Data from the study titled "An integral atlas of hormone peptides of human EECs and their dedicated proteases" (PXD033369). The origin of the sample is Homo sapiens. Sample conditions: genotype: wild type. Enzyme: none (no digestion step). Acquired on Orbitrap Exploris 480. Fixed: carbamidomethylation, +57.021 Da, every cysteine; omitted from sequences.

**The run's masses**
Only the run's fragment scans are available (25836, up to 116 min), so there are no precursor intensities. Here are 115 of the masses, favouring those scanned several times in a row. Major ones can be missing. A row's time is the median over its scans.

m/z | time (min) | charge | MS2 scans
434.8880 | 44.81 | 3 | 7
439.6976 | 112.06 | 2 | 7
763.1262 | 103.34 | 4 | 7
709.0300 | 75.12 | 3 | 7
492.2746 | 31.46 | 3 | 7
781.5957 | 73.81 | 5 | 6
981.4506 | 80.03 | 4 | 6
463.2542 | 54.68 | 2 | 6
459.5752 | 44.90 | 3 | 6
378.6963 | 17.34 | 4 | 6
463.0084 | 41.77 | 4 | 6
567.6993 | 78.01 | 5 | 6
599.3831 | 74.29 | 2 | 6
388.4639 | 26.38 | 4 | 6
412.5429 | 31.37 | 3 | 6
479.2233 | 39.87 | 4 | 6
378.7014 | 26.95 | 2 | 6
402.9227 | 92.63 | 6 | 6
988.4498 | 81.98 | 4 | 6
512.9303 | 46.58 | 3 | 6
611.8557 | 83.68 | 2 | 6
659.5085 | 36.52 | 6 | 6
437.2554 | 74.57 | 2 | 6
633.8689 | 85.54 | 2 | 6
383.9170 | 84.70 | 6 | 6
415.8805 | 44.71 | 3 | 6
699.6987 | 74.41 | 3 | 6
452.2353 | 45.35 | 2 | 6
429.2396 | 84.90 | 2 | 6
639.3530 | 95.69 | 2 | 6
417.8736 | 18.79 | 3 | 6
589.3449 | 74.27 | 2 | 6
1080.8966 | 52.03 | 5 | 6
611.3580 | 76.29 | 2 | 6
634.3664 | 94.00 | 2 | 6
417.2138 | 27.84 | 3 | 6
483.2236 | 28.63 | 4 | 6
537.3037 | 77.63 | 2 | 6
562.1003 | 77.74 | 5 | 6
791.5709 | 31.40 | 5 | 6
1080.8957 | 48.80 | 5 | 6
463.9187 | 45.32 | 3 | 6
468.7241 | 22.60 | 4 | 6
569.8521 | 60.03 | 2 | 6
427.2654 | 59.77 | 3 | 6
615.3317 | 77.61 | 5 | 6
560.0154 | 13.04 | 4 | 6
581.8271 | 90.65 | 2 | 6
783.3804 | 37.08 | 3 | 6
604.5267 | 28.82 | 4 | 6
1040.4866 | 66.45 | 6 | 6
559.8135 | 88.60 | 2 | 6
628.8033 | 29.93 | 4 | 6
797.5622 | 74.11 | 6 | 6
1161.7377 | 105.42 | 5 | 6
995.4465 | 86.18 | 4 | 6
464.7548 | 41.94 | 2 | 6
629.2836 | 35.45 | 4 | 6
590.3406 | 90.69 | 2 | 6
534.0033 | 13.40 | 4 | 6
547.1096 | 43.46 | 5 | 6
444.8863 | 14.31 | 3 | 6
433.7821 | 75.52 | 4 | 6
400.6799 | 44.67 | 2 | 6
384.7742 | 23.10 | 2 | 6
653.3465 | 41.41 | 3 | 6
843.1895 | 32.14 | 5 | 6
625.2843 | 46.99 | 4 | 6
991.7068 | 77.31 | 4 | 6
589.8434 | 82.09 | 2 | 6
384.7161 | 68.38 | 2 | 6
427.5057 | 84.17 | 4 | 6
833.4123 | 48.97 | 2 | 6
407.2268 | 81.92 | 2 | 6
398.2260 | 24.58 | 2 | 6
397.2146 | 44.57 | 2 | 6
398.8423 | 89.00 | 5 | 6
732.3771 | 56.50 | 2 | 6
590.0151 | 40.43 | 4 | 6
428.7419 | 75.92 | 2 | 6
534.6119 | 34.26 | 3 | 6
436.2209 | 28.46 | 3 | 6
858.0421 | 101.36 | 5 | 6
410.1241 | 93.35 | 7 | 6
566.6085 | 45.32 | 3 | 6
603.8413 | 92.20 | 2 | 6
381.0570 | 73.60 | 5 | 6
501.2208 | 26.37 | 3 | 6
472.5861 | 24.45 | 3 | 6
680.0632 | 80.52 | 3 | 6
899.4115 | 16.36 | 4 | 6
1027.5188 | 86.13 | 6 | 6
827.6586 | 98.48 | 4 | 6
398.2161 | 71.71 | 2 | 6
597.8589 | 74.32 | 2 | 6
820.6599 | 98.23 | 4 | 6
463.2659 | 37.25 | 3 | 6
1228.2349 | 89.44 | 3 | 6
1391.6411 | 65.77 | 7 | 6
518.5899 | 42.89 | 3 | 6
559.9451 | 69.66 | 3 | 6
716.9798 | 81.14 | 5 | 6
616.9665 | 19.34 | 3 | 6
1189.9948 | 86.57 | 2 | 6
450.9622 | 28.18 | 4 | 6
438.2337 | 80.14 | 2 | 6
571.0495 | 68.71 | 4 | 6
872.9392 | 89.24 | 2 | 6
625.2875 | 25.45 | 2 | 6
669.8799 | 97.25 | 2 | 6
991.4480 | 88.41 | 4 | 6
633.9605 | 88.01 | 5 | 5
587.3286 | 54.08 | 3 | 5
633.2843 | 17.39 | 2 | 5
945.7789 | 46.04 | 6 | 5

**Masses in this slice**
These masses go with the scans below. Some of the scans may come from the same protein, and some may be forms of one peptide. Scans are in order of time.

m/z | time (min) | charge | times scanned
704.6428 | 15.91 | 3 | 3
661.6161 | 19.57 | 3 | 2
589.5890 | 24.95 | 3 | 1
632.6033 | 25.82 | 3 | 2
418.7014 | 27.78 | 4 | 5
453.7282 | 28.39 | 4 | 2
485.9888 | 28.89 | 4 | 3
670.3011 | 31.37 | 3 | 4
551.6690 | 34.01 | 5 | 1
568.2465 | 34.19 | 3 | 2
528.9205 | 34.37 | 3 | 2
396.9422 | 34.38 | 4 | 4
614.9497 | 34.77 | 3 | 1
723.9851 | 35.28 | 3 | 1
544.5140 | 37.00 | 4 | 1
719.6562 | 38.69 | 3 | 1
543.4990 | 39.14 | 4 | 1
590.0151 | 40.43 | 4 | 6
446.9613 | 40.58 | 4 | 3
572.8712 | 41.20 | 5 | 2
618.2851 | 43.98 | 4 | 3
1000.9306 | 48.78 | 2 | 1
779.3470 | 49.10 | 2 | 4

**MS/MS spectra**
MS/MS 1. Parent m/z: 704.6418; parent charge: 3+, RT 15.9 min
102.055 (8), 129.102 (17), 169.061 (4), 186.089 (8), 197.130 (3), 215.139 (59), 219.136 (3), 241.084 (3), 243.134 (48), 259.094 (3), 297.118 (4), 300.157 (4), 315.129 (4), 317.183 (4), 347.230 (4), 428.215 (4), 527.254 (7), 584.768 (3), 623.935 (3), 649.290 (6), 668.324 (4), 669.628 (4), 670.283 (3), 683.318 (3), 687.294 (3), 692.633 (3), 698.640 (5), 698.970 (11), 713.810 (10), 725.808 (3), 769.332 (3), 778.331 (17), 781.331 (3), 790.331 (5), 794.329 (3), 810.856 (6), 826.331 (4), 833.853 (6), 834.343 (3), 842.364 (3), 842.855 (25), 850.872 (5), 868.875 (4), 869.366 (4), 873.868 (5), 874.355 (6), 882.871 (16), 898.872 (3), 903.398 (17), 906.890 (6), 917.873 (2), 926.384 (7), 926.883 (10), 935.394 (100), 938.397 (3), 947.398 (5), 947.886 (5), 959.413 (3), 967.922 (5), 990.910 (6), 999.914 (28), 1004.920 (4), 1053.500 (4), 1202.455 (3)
Matched peaks:
mz,ion
219.136,y2 +LS
347.230,y3 +K
668.324,y6 +SSM(ox)
1053.500,y9 +NRD
527.254,y9^2
584.768,y10^2 +D
649.290,y11^2 +E
713.810,y12^2 +E
778.331,y13^2 +E
842.855,y14^2 +E
906.890,y15^2 +Q
935.394,y16^2 +G
623.935,y16^3
999.914,y17^2 +E
243.134,b2 +LE
300.157,b3 +G
428.215,b4 +Q
947.398,b16^2
769.332,y13-H2O^2
810.856,y14-CH4SO^2
833.853,y14-H2O^2
834.343,y14-NH3^2
903.398,y16-CH4SO^2
926.883,y16-NH3^2
967.922,y17-CH4SO^2
990.910,y17-H2O^2
926.384,b8-H2O
938.397,b16-H2O^2
215.139,a2
698.640,prec-H2O^3
698.970,prec-NH3^3
186.089,int. GQ
241.084,int. EE-H2O
259.094,int. EE
297.118,int. EGQ-H2O
315.129,int. EGQ
102.055,E immonium
Putative peptide: LEGQEEEEDNRDSSM(ox)KLS
Certainty: 99%
Competing matches: none found

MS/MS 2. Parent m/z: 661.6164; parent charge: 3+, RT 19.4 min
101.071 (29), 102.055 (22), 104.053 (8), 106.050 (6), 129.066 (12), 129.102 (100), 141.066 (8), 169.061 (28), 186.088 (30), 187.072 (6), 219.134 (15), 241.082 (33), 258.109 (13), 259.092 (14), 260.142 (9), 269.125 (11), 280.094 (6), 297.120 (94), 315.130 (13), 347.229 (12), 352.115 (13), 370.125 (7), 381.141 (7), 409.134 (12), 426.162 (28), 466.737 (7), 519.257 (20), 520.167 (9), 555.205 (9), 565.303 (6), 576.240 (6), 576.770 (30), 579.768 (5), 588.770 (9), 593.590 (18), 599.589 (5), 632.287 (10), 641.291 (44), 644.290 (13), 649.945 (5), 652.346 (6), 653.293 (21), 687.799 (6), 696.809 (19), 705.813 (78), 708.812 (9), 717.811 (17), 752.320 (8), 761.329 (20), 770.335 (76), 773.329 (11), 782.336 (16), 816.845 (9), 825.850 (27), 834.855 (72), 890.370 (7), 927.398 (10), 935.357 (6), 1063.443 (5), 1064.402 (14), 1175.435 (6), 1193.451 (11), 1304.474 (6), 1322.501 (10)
Matched peaks:
mz,ion
106.050,y1 +S
219.134,y2 +L
347.229,y3 +K
565.303,y5 +SM
519.257,y9^2
576.770,y10^2 +D
641.291,y11^2 +E
705.813,y12^2 +E
770.335,y13^2 +E
834.855,y14^2 +E
599.589,y15^3 +Q
927.398,y16^2 +G
187.072,b2 +EG
315.130,b3 +Q
632.287,y11-H2O^2
696.809,y12-H2O^2
761.329,y13-H2O^2
825.850,y14-H2O^2
890.370,y15-NH3^2
169.061,b2-H2O
297.120,b3-H2O
426.162,b4-H2O
555.205,b5-H2O
102.055,a1
186.088,int. GQ
241.082,int. EE-H2O
258.109,int. QE
259.092,int. EE
260.142,int. MK
101.071,Q immonium
104.053,M immonium
Putative peptide: EGQEEEEDNRDSSMKLS
Certainty: 99%
Competing matches: none found

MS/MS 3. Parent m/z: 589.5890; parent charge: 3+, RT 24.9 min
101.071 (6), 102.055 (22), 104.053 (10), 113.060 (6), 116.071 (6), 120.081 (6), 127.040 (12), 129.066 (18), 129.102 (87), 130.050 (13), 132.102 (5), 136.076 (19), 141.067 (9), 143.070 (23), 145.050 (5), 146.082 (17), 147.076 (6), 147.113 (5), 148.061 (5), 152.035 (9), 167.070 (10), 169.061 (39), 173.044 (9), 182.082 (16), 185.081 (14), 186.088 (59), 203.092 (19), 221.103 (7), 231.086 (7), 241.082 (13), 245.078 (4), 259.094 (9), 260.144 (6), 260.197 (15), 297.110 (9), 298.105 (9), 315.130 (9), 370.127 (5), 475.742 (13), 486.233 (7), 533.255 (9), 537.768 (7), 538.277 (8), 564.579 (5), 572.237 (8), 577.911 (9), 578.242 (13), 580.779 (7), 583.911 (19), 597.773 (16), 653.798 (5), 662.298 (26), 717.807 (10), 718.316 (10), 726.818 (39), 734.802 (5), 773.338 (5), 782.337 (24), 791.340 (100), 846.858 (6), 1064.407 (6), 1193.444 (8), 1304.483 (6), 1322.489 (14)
Against scan 2, this peptide measures about 216.08 Da lighter. Shifted by that mass, divided by the ion's charge: scan 2's y11^2 to 533.255 (y9^2 here), y12^2 to 597.773 (y10^2 here), y13^2 to 662.298 (y11^2 here), y14^2 to 726.818 (y12^2 here).
Matched peaks:
mz,ion
132.102,y1 +L
260.197,y2 +K
475.742,y8^2
533.255,y9^2 +D
597.773,y10^2 +E
662.298,y11^2 +E
726.818,y12^2 +E
791.340,y13^2 +E
186.088,b2 +GQ
315.130,b3 +E
717.807,y12-H2O^2
782.337,y13-H2O^2
846.858,y14-NH3^2
169.061,b2-NH3
298.105,b3-NH3
583.911,prec-NH3^3
241.082,int. EE-H2O
245.078,int. ED
259.094,int. EE
260.144,int. MK
101.071,Q immonium
102.055,E immonium
104.053,M immonium
Putative peptide: GQEEEEDNRDSSMKL
Certainty: 99%
Competing matches: none found

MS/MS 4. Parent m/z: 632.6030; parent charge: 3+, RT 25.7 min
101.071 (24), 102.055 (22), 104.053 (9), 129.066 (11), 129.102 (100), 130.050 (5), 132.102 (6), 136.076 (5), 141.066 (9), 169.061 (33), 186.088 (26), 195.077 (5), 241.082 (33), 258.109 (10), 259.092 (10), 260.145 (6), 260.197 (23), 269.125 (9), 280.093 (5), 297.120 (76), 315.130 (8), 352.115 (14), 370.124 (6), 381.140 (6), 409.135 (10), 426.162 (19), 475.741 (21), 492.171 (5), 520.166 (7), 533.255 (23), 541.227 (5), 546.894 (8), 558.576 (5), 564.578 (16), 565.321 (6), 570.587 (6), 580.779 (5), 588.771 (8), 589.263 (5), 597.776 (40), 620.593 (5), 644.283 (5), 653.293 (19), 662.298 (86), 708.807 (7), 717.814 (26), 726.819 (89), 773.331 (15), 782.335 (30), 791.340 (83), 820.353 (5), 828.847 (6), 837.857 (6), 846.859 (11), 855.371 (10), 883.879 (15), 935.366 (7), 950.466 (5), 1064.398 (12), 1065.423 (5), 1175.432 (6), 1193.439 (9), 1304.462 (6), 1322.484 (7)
Relative to scan 2, this peptide measures about 87.04 Da lighter. The peaks in common include that scan's b3. Moved by the same mass, divided by the ion's charge: that scan's y9^2 to 475.741 (y8^2 here), y10^2 to 533.255 (y9^2 here), y11^2 to 597.776 (y10^2 here), y12^2 to 662.298 (y11^2 here), y13^2 to 726.819 (y12^2 here).
Matched peaks:
mz,ion
132.102,y1 +L
260.197,y2 +K
950.466,y8
475.741,y8^2
533.255,y9^2 +D
597.776,y10^2 +E
662.298,y11^2 +E
726.819,y12^2 +E
791.340,y13^2 +E
855.371,y14^2 +Q
883.879,y15^2 +G
315.130,b3 +EGQ
588.771,y10-H2O^2
589.263,y10-NH3^2
653.293,y11-H2O^2
717.814,y12-H2O^2
782.335,y13-H2O^2
846.859,y14-NH3^2
169.061,b2-H2O
297.120,b3-H2O
426.162,b4-H2O
102.055,a1
186.088,int. GQ
241.082,int. EE-H2O
258.109,int. QE
259.092,int. EE
260.145,int. MK
101.071,Q immonium
104.053,M immonium
Putative peptide: EGQEEEEDNRDSSMKL
Certainty: 99%
Competing matches: none found

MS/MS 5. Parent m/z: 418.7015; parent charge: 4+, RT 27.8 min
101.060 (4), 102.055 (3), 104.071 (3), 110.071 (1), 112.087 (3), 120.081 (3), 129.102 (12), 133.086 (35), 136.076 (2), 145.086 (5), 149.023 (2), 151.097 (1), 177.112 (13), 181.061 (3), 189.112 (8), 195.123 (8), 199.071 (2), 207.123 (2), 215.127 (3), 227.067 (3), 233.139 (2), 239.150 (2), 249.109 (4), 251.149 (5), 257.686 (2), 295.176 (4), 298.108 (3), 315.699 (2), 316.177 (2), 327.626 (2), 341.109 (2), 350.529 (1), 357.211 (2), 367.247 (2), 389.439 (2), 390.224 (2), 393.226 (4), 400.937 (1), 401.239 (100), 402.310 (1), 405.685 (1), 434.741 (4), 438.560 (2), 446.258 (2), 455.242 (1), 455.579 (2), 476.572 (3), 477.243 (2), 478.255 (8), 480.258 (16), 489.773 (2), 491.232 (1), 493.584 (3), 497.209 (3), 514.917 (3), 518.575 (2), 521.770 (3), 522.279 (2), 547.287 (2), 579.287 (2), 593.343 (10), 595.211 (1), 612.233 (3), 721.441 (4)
Matched peaks:
mz,ion
393.226,y3 +FRA
480.258,y4 +S
593.343,y5 +L
721.441,y6 +K
434.741,y7^2 +M(ox)
478.255,y8^2 +S
521.770,y9^2 +S
579.287,y10^2 +D
438.560,y11^3 +R
476.572,y12^3 +N
514.917,y13^3 +D
446.258,y8-CH4SO^2
489.773,y9-CH4SO^2
547.287,y10-CH4SO^2
227.067,b2-H2O
341.109,b3-H2O
497.209,b4-H2O
249.109,b4-H2O^2
612.233,b5-H2O
102.055,a1
112.087,R-NH3 immonium
120.081,F immonium
Putative peptide: EDNRDSSM(ox)KLSFRA
Certainty: 99%
Competing matches: none found

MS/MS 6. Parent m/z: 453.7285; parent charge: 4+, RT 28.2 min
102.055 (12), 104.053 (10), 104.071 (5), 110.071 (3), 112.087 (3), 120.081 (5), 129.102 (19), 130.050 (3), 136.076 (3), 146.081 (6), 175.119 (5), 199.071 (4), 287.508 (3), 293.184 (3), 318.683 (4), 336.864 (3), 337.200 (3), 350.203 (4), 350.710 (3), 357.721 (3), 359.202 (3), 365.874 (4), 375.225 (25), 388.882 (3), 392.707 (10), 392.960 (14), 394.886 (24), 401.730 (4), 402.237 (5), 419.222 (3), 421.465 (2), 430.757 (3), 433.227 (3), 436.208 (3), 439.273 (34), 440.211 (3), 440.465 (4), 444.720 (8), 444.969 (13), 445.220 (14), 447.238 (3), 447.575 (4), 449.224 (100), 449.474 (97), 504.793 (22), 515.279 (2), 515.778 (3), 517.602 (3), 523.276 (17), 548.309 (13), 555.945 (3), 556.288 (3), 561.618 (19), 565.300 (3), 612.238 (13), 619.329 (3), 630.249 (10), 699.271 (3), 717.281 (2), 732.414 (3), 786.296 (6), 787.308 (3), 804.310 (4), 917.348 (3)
Relative to scan 5, this peptide measures about 140.11 Da heavier. Shifted by that mass, divided by the ion's charge: scan 5's y7^2 to 504.793 (y8^2 here), y8^2 to 548.309 (y9^2 here), y12^3 to 523.276 (y13^3 here), y13^3 to 561.618 (y14^3 here).
Matched peaks:
mz,ion
175.119,y1 +R
318.683,y5^2
375.225,y6^2 +L
439.273,y7^2 +K
293.184,y7^3
504.793,y8^2 +M
336.864,y8^3
548.309,y9^2 +S
365.874,y9^3
394.886,y10^3 +S
433.227,y11^3 +D
523.276,y13^3 +NR
392.707,y13^4
561.618,y14^3 +D
421.465,y14^4
630.249,b5
717.281,b6 +S
804.310,b7 +S
619.329,y5-NH3
732.414,y6-NH3
430.757,y7-NH3^2
612.238,b5-H2O
699.271,b6-H2O
786.296,b7-H2O
917.348,b8-H2O
102.055,a1
449.224,prec-H2O^4
449.474,prec-NH3^4
104.053,M immonium
112.087,R-NH3 immonium
120.081,F immonium
337.200,y8^3 iso1
392.960,y13^4 iso1
Putative peptide: EDNRDSSMKLSFRAR
Certainty: 99%
Competing matches: none found

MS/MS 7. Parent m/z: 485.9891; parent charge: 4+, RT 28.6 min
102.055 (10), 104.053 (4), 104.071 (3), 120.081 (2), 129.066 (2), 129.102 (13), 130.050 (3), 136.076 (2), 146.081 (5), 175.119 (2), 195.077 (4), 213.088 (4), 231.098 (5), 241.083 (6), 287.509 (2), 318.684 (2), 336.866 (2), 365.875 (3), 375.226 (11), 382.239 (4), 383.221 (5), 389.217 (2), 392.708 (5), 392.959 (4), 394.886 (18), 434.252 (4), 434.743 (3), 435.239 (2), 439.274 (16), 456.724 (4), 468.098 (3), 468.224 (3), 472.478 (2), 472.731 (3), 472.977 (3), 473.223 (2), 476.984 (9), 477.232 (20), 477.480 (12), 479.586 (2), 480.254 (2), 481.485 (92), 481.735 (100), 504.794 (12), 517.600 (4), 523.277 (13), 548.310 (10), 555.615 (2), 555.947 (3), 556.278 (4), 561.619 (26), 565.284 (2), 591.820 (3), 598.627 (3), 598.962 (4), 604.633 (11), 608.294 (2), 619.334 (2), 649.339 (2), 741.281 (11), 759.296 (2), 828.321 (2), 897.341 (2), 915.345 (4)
Compared with scan 6, this peptide measures about 129.04 Da heavier. The peaks in common include scan 6's y8^2, y8^3, y9^2, y9^3, y10^3, y13^3, y13^4 and y14^3. Moved by the same mass: scan 6's b5 to 759.296 (b6 here).
Matched peaks:
mz,ion
175.119,y1 +R
318.684,y5^2
375.226,y6^2 +L
439.274,y7^2 +K
504.794,y8^2 +M
336.866,y8^3
548.310,y9^2 +S
365.875,y9^3
591.820,y10^2 +S
394.886,y10^3
649.339,y11^2 +D
523.277,y13^3 +NR
392.708,y13^4
561.619,y14^3 +D
604.633,y15^3 +E
759.296,b6
619.334,y5-NH3
241.083,b2-H2O
741.281,b6-H2O
828.321,b7-H2O
915.345,b8-H2O
102.055,a1
231.098,a2
481.485,prec-H2O^4
481.735,prec-NH3^4
104.053,M immonium
120.081,F immonium
392.959,y13^4 iso1
Putative peptide: EEDNRDSSMKLSFRAR
Certainty: 99%
Competing matches: none found

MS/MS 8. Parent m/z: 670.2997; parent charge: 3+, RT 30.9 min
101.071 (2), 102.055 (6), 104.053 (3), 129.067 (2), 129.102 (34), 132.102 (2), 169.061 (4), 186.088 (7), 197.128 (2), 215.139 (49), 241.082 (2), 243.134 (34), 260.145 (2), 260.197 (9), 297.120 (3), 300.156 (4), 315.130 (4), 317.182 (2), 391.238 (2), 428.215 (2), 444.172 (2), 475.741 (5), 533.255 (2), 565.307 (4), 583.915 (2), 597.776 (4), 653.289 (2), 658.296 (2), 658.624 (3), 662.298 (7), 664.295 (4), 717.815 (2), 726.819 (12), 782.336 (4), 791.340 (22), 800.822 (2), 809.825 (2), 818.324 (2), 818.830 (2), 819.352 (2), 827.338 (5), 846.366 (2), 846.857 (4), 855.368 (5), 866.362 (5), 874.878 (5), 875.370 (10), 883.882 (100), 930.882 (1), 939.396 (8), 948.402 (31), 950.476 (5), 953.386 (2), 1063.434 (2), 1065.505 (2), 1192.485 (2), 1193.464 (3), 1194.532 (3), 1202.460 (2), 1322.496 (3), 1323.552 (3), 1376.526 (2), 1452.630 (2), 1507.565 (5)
Relative to scan 4, this peptide measures about 113.09 Da heavier. Recurring here: scan 4's y8^2, y9^2, y10^2, y11^2, y12^2, y13^2, y14^2 and y15^2. Shifted by that mass: that scan's b3 to 428.215 (b4 here).
Matched peaks:
mz,ion
132.102,y1 +L
260.197,y2 +K
391.238,y3 +M
565.307,y5 +SS
950.476,y8 +NRD
475.741,y8^2
1065.505,y9 +D
533.255,y9^2
597.776,y10^2 +E
662.298,y11^2 +E
1452.630,y12 +E
726.819,y12^2
791.340,y13^2 +E
855.368,y14^2 +Q
883.882,y15^2 +G
948.402,y16^2 +E
243.134,b2 +LE
300.156,b3 +G
428.215,b4 +Q
809.825,b14^2
939.396,b16^2 +MK
653.289,y11-H2O^2
717.815,y12-H2O^2
782.336,y13-H2O^2
846.366,y14-H2O^2
846.857,y14-NH3^2
874.878,y15-H2O^2
875.370,y15-NH3^2
800.822,b14-H2O^2
930.882,b16-NH3^2
215.139,a2
664.295,prec-H2O^3
186.088,int. GQ
260.145,int. MK
297.120,int. EGQ-H2O
315.130,int. EGQ
444.172,int. EGQE
101.071,Q immonium
102.055,E immonium
104.053,M immonium
Putative peptide: LEGQEEEEDNRDSSMKL
Certainty: 99%
Competing matches: none found

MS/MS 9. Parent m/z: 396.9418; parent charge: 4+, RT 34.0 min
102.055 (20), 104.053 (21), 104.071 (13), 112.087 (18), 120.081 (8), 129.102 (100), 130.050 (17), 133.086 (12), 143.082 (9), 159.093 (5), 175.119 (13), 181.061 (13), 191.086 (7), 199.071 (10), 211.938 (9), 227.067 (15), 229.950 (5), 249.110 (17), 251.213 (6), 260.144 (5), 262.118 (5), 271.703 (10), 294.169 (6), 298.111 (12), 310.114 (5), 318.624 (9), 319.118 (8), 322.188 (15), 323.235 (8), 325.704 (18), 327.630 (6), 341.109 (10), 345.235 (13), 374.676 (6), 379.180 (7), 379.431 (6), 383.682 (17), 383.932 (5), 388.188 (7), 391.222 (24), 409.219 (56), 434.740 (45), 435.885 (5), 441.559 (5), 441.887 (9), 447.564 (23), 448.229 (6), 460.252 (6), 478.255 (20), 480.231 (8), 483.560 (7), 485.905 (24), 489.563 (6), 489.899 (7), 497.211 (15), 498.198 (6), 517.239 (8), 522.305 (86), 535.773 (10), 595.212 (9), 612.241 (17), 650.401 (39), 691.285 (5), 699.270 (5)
Relative to scan 6, the neutral mass is about 227.15 Da lighter. Recurring here: scan 6's y1. Shifted by that mass, divided by the ion's charge: scan 6's y7^2 to 325.704 (y5^2 here), y8^2 to 391.222 (y6^2 here), y9^2 to 434.740 (y7^2 here), y13^3 to 447.564 (y11^3 here), y14^3 to 485.905 (y12^3 here).
Matched peaks:
mz,ion
175.119,y1 +R
322.188,y2 +F
409.219,y3 +S
522.305,y4 +L
650.401,y5 +K
325.704,y5^2
391.222,y6^2 +M
434.740,y7^2 +S
478.255,y8^2 +S
535.773,y9^2 +D
447.564,y11^3 +NR
485.905,y12^3 +D
227.067,b2-H2O
341.109,b3-H2O
497.211,b4-H2O
498.198,b4-NH3
249.110,b4-H2O^2
612.241,b5-H2O
699.270,b6-H2O
102.055,a1
260.144,int. MK
104.053,M immonium
112.087,R-NH3 immonium
120.081,F immonium
Putative peptide: EDNRDSSMKLSFR
Certainty: 99%
Competing matches: none found

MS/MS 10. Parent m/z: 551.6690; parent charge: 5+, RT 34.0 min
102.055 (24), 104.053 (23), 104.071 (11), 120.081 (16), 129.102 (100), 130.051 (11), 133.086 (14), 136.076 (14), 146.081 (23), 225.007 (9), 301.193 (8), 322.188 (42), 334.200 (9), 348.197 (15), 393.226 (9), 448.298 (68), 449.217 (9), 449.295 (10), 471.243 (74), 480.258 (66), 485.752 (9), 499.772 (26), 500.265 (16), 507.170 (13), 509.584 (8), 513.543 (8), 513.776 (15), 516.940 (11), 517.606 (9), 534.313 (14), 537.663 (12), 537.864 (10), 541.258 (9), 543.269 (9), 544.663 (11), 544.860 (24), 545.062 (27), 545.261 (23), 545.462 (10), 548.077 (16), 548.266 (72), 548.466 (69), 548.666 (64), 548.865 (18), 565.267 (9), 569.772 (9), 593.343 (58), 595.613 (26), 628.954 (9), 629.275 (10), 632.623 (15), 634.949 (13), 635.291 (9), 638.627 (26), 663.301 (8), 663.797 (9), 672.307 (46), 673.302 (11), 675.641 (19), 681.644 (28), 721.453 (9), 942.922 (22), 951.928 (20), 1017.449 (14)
Relative to scan 5, this peptide measures about 1082.53 Da heavier. The peaks in common include that scan's y3, y4 and y5.
Matched peaks:
mz,ion
393.226,y3 +FRA
480.258,y4 +S
593.343,y5 +L
513.776,y9^2
471.243,y12^3 +NRD
509.584,y13^3 +D
595.613,y15^3 +EE
638.627,y16^3 +E
681.644,y17^3 +E
485.752,b8^2
672.307,b11^2 +EED
951.928,b16^2
634.949,b16^3
1017.449,b17^2 +M
348.197,b6-NH3^2
663.301,b11-H2O^2
663.797,b11-NH3^2
942.922,b16-H2O^2
548.266,prec-NH3^5
102.055,E immonium
104.053,M immonium
120.081,F immonium
548.466,prec-NH3^5 iso1
548.666,prec-NH3^5 iso2
548.865,prec-NH3^5 iso3
Putative peptide: KRLEGQEEEEDNRDSSMKLSFRA
Certainty: 99%
Competing matches: none found

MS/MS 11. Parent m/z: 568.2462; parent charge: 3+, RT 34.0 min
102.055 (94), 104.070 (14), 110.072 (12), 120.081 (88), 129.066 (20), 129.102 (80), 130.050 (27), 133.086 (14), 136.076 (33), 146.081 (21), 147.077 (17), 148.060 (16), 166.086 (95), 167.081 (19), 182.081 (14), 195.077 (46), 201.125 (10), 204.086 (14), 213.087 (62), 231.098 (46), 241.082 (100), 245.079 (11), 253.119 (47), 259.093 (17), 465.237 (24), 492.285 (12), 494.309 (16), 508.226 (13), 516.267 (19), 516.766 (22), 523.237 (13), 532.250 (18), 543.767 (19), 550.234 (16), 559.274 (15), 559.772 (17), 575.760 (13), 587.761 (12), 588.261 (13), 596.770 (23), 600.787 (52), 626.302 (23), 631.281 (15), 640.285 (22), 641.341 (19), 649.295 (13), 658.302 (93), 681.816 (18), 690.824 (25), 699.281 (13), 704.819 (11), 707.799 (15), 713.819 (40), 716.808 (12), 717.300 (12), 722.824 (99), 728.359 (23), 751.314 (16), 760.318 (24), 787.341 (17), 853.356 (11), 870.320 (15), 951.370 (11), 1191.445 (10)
Matched peaks:
mz,ion
166.086,y1 +F
253.119,y2 +S
728.359,y6
543.767,y9^2 +RDS
600.787,y10^2 +N
658.302,y11^2 +D
722.824,y12^2 +E
787.341,y13^2 +E
259.093,b2 +EE
626.302,y11-CH4SO^2
649.295,y11-H2O^2
690.824,y12-CH4SO^2
713.819,y12-H2O^2
241.082,b2-H2O
870.320,b7-H2O
716.808,b12-H2O^2
717.300,b12-NH3^2
760.318,b13-H2O^2
102.055,a1
231.098,a2
201.125,int. LS
245.079,int. ED
120.081,F immonium
Putative peptide: EEEDNRDSSM(ox)KLSF
Certainty: 99%
Competing matches: none found

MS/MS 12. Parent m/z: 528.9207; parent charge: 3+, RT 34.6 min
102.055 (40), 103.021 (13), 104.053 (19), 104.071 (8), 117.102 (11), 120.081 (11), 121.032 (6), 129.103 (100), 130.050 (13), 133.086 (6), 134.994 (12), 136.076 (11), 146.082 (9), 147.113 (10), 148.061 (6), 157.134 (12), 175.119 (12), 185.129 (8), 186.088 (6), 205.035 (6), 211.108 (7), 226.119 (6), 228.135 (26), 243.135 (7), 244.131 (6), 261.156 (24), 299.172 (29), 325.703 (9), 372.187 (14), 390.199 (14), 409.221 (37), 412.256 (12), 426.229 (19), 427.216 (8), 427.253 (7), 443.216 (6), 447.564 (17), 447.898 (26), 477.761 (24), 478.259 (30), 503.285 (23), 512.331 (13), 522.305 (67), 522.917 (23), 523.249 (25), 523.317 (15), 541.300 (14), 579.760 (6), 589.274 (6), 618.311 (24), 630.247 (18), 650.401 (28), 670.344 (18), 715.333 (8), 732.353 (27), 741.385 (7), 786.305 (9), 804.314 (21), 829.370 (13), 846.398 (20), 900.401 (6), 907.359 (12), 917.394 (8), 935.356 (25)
The same neutral mass as scan 9, at another charge. Shared peaks include scan 9's y1, y3, y4, y5, y5^2, y8^2 and y11^3.
Matched peaks:
mz,ion
175.119,y1 +R
409.221,y3 +SF
522.305,y4 +L
650.401,y5 +K
325.703,y5^2
478.259,y8^2 +SSM
447.564,y11^3 +NRD
630.247,b5
804.314,b7 +SS
935.356,b8 +M
426.229,y7-NH3^2
786.305,b7-H2O
579.760,b10-H2O^2
102.055,a1
907.359,a8
522.917,prec-H2O^3
523.249,prec-NH3^3
104.053,M immonium
120.081,F immonium
447.898,y11^3 iso1
Putative peptide: EDNRDSSMKLSFR
Certainty: 99%
Competing matches: none found

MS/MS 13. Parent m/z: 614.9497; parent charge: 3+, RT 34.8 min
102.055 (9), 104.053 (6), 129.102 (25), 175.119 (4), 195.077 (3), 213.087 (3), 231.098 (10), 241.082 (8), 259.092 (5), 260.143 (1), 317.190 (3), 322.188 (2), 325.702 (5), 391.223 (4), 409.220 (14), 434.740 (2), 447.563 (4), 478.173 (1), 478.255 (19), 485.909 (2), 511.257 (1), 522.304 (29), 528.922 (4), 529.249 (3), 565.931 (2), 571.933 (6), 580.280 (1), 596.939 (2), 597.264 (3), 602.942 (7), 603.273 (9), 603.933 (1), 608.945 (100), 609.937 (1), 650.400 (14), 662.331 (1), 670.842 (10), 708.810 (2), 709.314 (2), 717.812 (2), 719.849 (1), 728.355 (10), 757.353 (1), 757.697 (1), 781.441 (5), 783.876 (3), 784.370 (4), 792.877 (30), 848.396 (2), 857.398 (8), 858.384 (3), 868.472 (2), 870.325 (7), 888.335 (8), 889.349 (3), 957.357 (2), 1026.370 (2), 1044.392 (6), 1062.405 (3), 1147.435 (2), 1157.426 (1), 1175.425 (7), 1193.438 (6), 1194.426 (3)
Relative to scan 12, this peptide measures about 258.09 Da heavier. Shared peaks include that scan's y1, y3, y4, y5, y5^2 and y8^2. Shifted by that mass: that scan's b5 to 888.335 (b7 here), b7 to 1062.405 (b9 here), b8 to 1193.438 (b10 here).
Matched peaks:
mz,ion
175.119,y1 +R
322.188,y2 +F
409.220,y3 +S
522.304,y4 +L
650.400,y5 +K
325.702,y5^2
781.441,y6 +M
391.223,y6^2
868.472,y7 +S
434.740,y7^2
478.255,y8^2 +S
670.842,y11^2 +NRD
728.355,y12^2 +D
485.909,y12^3
792.877,y13^2 +E
528.922,y13^3
857.398,y14^2 +E
571.933,y14^3
259.092,b2 +EE
888.335,b7
1062.405,b9 +SS
1193.438,b10 +M
717.812,b12^2 +KL
317.190,y5-NH3^2
662.331,y11-NH3^2
783.876,y13-H2O^2
784.370,y13-NH3^2
848.396,y14-H2O^2
241.082,b2-H2O
870.325,b7-H2O
957.357,b8-H2O
1044.392,b9-H2O
1175.425,b10-H2O
708.810,b12-H2O^2
102.055,a1
231.098,a2
608.945,prec-H2O^3
260.143,int. MK
104.053,M immonium
709.314,b12-H2O^2 iso1
Putative peptide: EEEDNRDSSMKLSFR
Certainty: 99%
Competing matches: none found

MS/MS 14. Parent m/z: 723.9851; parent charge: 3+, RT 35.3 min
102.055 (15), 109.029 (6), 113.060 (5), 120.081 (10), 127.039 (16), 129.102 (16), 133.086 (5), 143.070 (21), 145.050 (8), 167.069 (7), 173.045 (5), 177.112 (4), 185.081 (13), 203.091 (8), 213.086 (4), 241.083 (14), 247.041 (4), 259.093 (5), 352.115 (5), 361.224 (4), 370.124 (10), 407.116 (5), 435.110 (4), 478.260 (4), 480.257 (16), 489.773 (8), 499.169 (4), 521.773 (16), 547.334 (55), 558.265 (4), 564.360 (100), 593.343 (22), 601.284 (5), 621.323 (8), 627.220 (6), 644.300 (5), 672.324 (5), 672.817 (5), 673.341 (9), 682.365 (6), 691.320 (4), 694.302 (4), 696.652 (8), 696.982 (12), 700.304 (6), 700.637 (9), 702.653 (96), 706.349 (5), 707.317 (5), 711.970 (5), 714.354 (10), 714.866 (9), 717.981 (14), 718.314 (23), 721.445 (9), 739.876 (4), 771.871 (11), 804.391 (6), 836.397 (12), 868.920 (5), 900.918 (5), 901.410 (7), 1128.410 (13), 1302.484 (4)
Relative to scan 5, the neutral mass is about 498.16 Da heavier. Shared peaks include scan 5's y4, y5, y6, y8^2 and y9^2.
Matched peaks:
mz,ion
480.257,y4
593.343,y5 +L
721.445,y6 +K
361.224,y6^2
478.260,y8^2 +SM(ox)
521.773,y9^2 +S
714.354,y12^2 +NRD
771.871,y13^2 +D
836.397,y14^2 +E
900.918,y15^2 +E
241.083,b2 +(pyro)-QE
370.124,b3 +E
499.169,b4 +E
1128.410,b9
1302.484,b11 +SS
489.773,y9-CH4SO^2
682.365,y12-CH4SO^2
739.876,y13-CH4SO^2
804.391,y14-CH4SO^2
868.920,y15-CH4SO^2
352.115,b3-H2O
213.086,a2
702.653,prec-CH4SO^3
717.981,prec-H2O^3
718.314,prec-NH3^3
102.055,E immonium
120.081,F immonium
Putative peptide: (pyro)-QEEEEDNRDSSM(ox)KLSFRA
Certainty: 99%
Competing matches: none found

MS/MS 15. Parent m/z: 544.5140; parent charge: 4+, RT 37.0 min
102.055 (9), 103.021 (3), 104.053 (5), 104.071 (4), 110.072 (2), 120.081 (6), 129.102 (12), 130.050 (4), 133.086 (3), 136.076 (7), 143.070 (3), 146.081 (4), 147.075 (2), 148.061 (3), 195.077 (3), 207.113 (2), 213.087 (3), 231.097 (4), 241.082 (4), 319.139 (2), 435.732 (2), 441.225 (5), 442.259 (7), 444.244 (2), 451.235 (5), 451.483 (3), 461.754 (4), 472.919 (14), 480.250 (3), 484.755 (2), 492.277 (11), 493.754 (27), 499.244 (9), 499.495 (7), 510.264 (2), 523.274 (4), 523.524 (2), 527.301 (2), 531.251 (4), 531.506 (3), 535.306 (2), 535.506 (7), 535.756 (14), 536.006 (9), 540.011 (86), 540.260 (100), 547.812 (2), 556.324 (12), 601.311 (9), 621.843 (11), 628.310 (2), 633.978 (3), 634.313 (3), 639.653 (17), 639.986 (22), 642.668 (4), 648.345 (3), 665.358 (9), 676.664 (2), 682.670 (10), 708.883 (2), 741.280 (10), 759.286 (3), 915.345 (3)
Compared with scan 7, this peptide measures about 234.10 Da heavier. The peaks in common include that scan's b6. Moved by the same mass, divided by the ion's charge: scan 7's y5^2 to 435.732 (y7^2 here), y6^2 to 492.277 (y8^2 here), y7^2 to 556.324 (y9^2 here), y8^2 to 621.843 (y10^2 here), y9^2 to 665.358 (y11^2 here).
Matched peaks:
mz,ion
435.732,y7^2
492.277,y8^2 +L
556.324,y9^2 +K
621.843,y10^2 +M
665.358,y11^2 +S
708.883,y12^2 +S
472.919,y12^3
601.311,y15^3 +NRD
451.235,y15^4
639.653,y16^3 +D
682.670,y17^3 +E
759.286,b6
547.812,y9-NH3^2
241.082,b2-H2O
741.280,b6-H2O
915.345,b8-H2O
102.055,a1
231.097,a2
540.011,prec-H2O^4
540.260,prec-NH3^4
104.053,M immonium
120.081,F immonium
136.076,Y immonium
451.483,y15^4 iso1
639.986,y16^3 iso1
Putative peptide: EEDNRDSSMKLSFRARAY
Certainty: 99%
Competing matches: none found

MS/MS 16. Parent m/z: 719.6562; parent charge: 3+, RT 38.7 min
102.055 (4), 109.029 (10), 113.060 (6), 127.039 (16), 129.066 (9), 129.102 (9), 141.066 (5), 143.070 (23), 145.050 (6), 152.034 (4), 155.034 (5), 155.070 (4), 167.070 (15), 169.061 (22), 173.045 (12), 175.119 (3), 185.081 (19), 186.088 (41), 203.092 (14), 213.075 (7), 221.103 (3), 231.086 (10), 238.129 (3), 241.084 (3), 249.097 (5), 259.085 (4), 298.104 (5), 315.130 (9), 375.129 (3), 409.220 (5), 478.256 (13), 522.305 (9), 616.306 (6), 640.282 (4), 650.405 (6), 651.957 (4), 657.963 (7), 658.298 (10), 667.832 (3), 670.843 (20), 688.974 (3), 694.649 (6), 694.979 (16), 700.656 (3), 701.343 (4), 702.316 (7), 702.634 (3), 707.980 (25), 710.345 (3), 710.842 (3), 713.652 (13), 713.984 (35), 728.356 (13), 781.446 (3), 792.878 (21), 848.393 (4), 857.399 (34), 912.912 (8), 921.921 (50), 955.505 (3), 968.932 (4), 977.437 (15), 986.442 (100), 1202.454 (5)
Compared with scan 13, the neutral mass is about 314.12 Da heavier. Recurring here: that scan's y4, y5, y6, y8^2, y11^2, y12^2, y13^2 and y14^2. Shifted by that mass: scan 13's b7 to 1202.454 (b10 here).
Matched peaks:
mz,ion
175.119,y1 +R
409.220,y3 +SF
522.305,y4 +L
650.405,y5 +K
781.446,y6 +M
955.505,y8 +SS
478.256,y8^2
670.843,y11^2 +NRD
728.356,y12^2 +D
792.878,y13^2 +E
857.399,y14^2 +E
921.921,y15^2 +E
986.442,y16^2 +E
657.963,y16^3
186.088,b2 +GQ
315.130,b3 +E
1202.454,b10
848.393,y14-H2O^2
912.912,y15-H2O^2
977.437,y16-H2O^2
169.061,b2-NH3
298.104,b3-NH3
713.652,prec-H2O^3
713.984,prec-NH3^3
102.055,E immonium
658.298,y16^3 iso1
Putative peptide: GQEEEEDNRDSSMKLSFR
Certainty: 99%
Competing matches: none found

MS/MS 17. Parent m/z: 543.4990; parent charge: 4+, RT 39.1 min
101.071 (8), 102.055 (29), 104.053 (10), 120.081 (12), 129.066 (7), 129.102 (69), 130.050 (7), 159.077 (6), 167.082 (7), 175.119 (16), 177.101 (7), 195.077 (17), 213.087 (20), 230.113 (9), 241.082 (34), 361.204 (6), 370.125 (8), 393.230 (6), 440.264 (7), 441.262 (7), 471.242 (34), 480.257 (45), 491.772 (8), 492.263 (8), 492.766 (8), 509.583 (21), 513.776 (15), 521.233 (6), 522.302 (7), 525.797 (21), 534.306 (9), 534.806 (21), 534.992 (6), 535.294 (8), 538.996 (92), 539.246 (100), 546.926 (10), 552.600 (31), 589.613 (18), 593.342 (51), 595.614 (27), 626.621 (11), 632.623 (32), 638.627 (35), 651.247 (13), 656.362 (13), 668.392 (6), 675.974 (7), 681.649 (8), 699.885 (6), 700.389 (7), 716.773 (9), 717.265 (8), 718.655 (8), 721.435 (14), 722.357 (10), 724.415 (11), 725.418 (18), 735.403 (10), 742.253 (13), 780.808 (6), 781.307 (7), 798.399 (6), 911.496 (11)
Compared with scan 10, the neutral mass is about 583.34 Da lighter. Recurring here: that scan's y4, y5, y9^2, y12^3, y13^3, y15^3, y16^3 and y17^3.
Matched peaks:
mz,ion
393.230,y3 +FRA
480.257,y4 +S
593.342,y5 +L
721.435,y6 +K
513.776,y9^2 +SSM
471.242,y12^3 +NRD
509.583,y13^3 +D
552.600,y14^3 +E
595.614,y15^3 +E
638.627,y16^3 +E
681.649,y17^3 +E
241.082,b2-NH3
370.125,b3-NH3
742.253,b6-H2O
651.247,b11-H2O^2
716.773,b12-H2O^2
717.265,b12-NH3^2
780.808,b13-H2O^2
781.307,b13-NH3^2
101.071,a1
230.113,a2
538.996,prec-H2O^4
539.246,prec-NH3^4
102.055,E immonium
104.053,M immonium
120.081,F immonium
Putative peptide: QEEEEDNRDSSMKLSFRA
Certainty: 99%
Competing matches: none found

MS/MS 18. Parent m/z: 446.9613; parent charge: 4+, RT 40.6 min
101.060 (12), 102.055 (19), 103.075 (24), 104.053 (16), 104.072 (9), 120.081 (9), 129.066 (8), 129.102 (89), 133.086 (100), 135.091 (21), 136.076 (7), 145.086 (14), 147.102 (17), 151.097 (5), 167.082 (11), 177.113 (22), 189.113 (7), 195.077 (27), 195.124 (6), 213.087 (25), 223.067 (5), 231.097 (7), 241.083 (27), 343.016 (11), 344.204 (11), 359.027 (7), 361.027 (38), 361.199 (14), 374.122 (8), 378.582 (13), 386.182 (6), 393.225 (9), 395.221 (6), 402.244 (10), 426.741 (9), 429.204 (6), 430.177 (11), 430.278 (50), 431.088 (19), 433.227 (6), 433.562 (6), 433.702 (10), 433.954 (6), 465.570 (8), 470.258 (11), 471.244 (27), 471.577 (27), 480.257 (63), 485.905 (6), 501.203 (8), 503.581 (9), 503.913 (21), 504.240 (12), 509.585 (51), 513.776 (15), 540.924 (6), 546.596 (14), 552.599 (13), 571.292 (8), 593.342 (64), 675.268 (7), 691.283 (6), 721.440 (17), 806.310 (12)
Relative to scan 7, this peptide measures about 156.11 Da lighter. Moved by the same mass, divided by the ion's charge: that scan's y8^2 to 426.741 (y7^2 here), y9^2 to 470.258 (y8^2 here), y10^2 to 513.776 (y9^2 here), y11^2 to 571.292 (y10^2 here), y13^3 to 471.244 (y12^3 here).
Matched peaks:
mz,ion
393.225,y3 +FRA
480.257,y4 +S
593.342,y5 +L
721.440,y6 +K
426.741,y7^2 +M
470.258,y8^2 +S
513.776,y9^2 +S
571.292,y10^2 +D
433.227,y11^3 +R
471.244,y12^3 +N
509.585,y13^3 +D
552.599,y14^3 +E
374.122,b3 +EED
241.083,b2-H2O
102.055,a1
231.097,a2
501.203,int. DNRD
104.053,M immonium
120.081,F immonium
433.562,y11^3 iso1
471.577,y12^3 iso1
Putative peptide: EEDNRDSSMKLSFRA
Certainty: 99%
Competing matches: none found

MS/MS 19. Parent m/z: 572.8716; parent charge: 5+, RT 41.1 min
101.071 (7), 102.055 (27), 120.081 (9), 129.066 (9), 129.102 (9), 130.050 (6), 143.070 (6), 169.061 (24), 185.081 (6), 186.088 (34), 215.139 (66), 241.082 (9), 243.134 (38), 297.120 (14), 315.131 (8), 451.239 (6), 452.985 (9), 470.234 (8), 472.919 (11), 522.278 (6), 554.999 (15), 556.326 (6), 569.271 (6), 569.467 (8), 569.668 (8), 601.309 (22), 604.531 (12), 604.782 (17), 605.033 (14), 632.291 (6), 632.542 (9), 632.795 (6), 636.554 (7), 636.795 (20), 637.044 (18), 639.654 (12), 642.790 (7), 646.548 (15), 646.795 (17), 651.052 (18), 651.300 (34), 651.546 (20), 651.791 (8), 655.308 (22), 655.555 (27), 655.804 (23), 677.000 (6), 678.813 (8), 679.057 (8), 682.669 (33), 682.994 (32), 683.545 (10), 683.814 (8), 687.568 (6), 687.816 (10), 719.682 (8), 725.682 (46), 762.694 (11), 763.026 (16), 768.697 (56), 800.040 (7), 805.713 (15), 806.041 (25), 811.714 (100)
Relative to scan 15, this peptide measures about 685.29 Da heavier. Shared peaks include that scan's y9^2, y12^3, y15^3, y16^3 and y17^3.
Matched peaks:
mz,ion
556.326,y9^2
472.919,y12^3 +SSM
601.309,y15^3 +NRD
639.654,y16^3 +D
682.669,y17^3 +E
725.682,y18^3 +E
768.697,y19^3 +E
811.714,y20^3 +E
243.134,b2 +LE
215.139,a2
569.271,prec-H2O^5
569.467,prec-NH3^5
297.120,int. EGQ-H2O
315.131,int. EGQ
101.071,Q immonium
102.055,E immonium
120.081,F immonium
569.668,prec-NH3^5 iso1
Putative peptide: LEGQEEEEDNRDSSMKLSFRARAY
Certainty: 90%
Competing matches: none found

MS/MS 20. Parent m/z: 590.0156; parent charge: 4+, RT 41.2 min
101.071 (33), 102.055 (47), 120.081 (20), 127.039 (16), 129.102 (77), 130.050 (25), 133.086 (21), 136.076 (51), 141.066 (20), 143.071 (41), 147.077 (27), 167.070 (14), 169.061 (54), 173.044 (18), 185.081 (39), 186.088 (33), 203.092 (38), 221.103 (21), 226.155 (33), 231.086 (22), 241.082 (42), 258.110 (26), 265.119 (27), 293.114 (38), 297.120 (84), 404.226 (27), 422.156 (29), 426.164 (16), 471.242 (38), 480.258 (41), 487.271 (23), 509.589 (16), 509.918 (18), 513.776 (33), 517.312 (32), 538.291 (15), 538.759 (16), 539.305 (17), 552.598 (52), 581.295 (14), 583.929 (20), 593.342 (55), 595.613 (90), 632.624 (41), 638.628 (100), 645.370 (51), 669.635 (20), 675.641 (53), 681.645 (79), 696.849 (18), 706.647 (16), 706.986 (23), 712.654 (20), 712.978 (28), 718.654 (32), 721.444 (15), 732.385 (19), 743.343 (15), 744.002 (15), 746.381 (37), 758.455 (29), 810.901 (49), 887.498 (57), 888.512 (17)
Relative to scan 17, this peptide measures about 186.07 Da heavier. Recurring here: that scan's y6, y9^2, y12^3, y13^3, y14^3, y15^3, y16^3 and y17^3.
Matched peaks:
mz,ion
480.258,y4
593.342,y5 +L
721.444,y6 +K
513.776,y9^2 +SSM
471.242,y12^3 +NRD
509.589,y13^3 +D
552.598,y14^3 +E
595.613,y15^3 +E
638.628,y16^3 +E
681.645,y17^3 +E
743.343,y19^3 +GQ
169.061,b2-H2O
297.120,b3-H2O
426.164,b4-H2O
102.055,a1
101.071,Q immonium
120.081,F immonium
Putative peptide: EGQEEEEDNRDSSMKLSFRA
Certainty: 99%
Competing matches: none found

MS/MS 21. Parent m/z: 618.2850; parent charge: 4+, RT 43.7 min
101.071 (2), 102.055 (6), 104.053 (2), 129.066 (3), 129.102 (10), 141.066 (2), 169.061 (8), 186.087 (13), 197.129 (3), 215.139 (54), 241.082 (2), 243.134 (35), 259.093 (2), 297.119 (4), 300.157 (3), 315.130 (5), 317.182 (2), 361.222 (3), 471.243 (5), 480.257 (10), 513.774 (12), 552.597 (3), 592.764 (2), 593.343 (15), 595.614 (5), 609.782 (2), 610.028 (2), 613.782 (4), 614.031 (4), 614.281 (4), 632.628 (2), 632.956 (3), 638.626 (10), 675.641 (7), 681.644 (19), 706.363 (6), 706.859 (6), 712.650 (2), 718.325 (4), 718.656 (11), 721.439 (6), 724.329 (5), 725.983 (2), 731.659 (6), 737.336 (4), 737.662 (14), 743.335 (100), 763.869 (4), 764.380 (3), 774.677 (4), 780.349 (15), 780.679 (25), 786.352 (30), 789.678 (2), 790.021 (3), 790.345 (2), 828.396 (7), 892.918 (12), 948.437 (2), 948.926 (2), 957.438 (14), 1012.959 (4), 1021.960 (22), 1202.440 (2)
Relative to scan 20, the neutral mass is about 113.08 Da heavier. The peaks in common include scan 20's y6, y9^2, y12^3, y14^3, y15^3, y16^3, y17^3 and y19^3.
Matched peaks:
mz,ion
480.257,y4
593.343,y5 +L
721.439,y6 +K
361.222,y6^2
513.774,y9^2 +SSM
706.363,y12^2 +NRD
471.243,y12^3
763.869,y13^2 +D
828.396,y14^2 +E
552.597,y14^3
892.918,y15^2 +E
595.614,y15^3
957.438,y16^2 +E
638.626,y16^3
1021.960,y17^2 +E
681.644,y17^3
724.329,y18^3 +Q
743.335,y19^3 +G
786.352,y20^3 +E
243.134,b2 +LE
300.157,b3 +G
948.437,y16-H2O^2
948.926,y16-NH3^2
1012.959,y17-H2O^2
215.139,a2
613.782,prec-H2O^4
614.031,prec-NH3^4
186.087,int. GQ
241.082,int. EE-H2O
259.093,int. EE
297.119,int. EGQ-H2O
315.130,int. EGQ
101.071,Q immonium
102.055,E immonium
104.053,M immonium
614.281,prec-NH3^4 iso1
706.859,y12^2 iso1
Putative peptide: LEGQEEEEDNRDSSMKLSFRA
Certainty: 99%
Competing matches: none found

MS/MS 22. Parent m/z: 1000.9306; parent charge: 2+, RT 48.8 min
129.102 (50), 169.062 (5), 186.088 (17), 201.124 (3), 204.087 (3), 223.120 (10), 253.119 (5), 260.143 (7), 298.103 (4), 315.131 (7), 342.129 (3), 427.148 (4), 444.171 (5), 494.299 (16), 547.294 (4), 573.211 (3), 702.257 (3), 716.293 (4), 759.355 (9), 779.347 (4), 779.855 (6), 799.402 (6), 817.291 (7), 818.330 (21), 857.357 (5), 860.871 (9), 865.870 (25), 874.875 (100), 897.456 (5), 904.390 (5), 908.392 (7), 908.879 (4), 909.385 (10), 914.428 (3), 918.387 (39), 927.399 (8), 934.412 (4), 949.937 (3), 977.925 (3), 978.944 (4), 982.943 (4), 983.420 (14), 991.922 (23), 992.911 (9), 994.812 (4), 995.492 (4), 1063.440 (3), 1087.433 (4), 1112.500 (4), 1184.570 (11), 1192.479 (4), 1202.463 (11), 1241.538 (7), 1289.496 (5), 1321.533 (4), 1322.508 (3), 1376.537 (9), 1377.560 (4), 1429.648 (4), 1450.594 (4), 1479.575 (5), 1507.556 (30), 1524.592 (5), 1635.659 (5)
Against scan 16, this peptide measures about 156.10 Da lighter. The peaks in common include that scan's b2, b3 and b10. Shifted by that mass, divided by the ion's charge: that scan's y3 to 253.119 (y2 here), y5 to 494.299 (y4 here), y8 to 799.402 (y7 here), y14^2 to 779.347 (y13^2 here), y16^2 to 908.392 (y15^2 here).
Matched peaks:
mz,ion
253.119,y2 +SF
494.299,y4 +KL
799.402,y7 +SSM
914.428,y8 +D
1184.570,y10 +NR
779.347,y13^2 +EED
908.392,y15^2 +EE
186.088,b2 +GQ
315.131,b3 +E
444.171,b4 +E
573.211,b5 +E
702.257,b6 +E
817.291,b7 +D
1087.433,b9 +NR
1202.463,b10 +D
1289.496,b11 +S
1376.537,b12 +S
1507.556,b13 +M
1635.659,b14 +K
818.330,b14^2
874.875,b15^2 +L
918.387,b16^2 +S
169.062,b2-NH3
298.103,b3-NH3
427.148,b4-NH3
865.870,b15-H2O^2
909.385,b16-H2O^2
1479.575,a13
991.922,prec-H2O^2
201.124,int. LS
260.143,int. MK
779.855,y13^2 iso1
Putative peptide: GQEEEEDNRDSSMKLSF
Certainty: 99%
Competing matches: none found

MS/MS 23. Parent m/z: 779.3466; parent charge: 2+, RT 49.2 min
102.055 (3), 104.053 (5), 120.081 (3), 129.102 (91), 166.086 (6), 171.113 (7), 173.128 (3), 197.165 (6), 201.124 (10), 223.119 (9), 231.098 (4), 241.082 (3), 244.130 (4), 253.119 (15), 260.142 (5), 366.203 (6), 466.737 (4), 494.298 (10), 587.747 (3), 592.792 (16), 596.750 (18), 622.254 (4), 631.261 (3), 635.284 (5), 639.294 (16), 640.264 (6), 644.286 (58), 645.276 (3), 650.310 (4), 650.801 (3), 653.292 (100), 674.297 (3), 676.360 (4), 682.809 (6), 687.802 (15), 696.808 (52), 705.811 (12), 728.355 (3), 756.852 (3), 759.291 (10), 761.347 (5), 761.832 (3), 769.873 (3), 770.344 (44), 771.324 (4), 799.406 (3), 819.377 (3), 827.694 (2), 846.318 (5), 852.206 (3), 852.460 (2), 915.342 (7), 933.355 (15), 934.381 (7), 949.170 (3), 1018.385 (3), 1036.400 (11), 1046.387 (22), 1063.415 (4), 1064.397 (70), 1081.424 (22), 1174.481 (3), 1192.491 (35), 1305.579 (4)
Compared with scan 18, the neutral mass is about 227.14 Da lighter. Moved by the same mass: that scan's y3 to 166.086 (y1 here), y4 to 253.119 (y2 here), y5 to 366.203 (y3 here), y6 to 494.298 (y4 here).
Matched peaks:
mz,ion
166.086,y1 +F
253.119,y2 +S
366.203,y3 +L
494.298,y4 +K
799.406,y7 +SSM
592.792,y10^2 +NRD
650.310,y11^2 +D
759.291,b6
846.318,b7 +S
933.355,b8 +S
1064.397,b9 +M
1192.491,b10 +K
596.750,b10^2
1305.579,b11 +L
653.292,b11^2
696.808,b12^2 +S
241.082,b2-H2O
915.342,b8-H2O
1046.387,b9-H2O
1174.481,b10-H2O
587.747,b10-H2O^2
644.286,b11-H2O^2
687.802,b12-H2O^2
102.055,a1
231.098,a2
1036.400,a9
770.344,prec-H2O^2
173.128,int. LS-CO
201.124,int. LS
260.142,int. MK
104.053,M immonium
120.081,F immonium
Putative peptide: EEDNRDSSMKLSF
Certainty: 99%
Competing matches: none found

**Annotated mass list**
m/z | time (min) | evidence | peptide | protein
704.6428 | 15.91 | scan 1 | LEGQEEEEDNRDSSM(ox)KLS | CHGA
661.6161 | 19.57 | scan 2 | EGQEEEEDNRDSSMKLS | CHGA
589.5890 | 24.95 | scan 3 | GQEEEEDNRDSSMKL | CHGA
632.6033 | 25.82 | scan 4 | EGQEEEEDNRDSSMKL | CHGA
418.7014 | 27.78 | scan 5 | EDNRDSSM(ox)KLSFRA | CHGA
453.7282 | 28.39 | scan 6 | EDNRDSSMKLSFRAR | CHGA
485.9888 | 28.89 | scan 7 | EEDNRDSSMKLSFRAR | CHGA
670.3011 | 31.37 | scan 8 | LEGQEEEEDNRDSSMKL | CHGA
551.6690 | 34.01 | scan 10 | KRLEGQEEEEDNRDSSMKLSFRA | CHGA
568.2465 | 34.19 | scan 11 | EEEDNRDSSM(ox)KLSF | CHGA
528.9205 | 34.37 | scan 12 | EDNRDSSMKLSFR | CHGA
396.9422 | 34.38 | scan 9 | EDNRDSSMKLSFR | CHGA
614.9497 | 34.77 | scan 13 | EEEDNRDSSMKLSFR | CHGA
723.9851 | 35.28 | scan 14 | (pyro)-QEEEEDNRDSSM(ox)KLSFRA | CHGA
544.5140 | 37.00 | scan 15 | EEDNRDSSMKLSFRARAY | CHGA
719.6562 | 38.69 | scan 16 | GQEEEEDNRDSSMKLSFR | CHGA
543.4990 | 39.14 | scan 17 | QEEEEDNRDSSMKLSFRA | CHGA
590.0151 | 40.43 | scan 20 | EGQEEEEDNRDSSMKLSFRA | CHGA
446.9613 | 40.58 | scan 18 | EEDNRDSSMKLSFRA | CHGA
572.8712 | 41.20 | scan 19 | LEGQEEEEDNRDSSMKLSFRARAY | CHGA
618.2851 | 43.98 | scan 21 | LEGQEEEEDNRDSSMKLSFRA | CHGA
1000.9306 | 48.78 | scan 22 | GQEEEEDNRDSSMKLSF | CHGA
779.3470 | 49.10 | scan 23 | EEDNRDSSMKLSF | CHGA

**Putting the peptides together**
- Scans 1, 2, 3, 4, 5, 6, 7, 8, 9, 10, 11, 12, 13, 14, 15, 16, 17, 18, 19, 20, 21, 22 and 23: 21 peptides of Chromogranin-A (CHGA, P10645). These scans cover residues 356-381 of its 457 residues.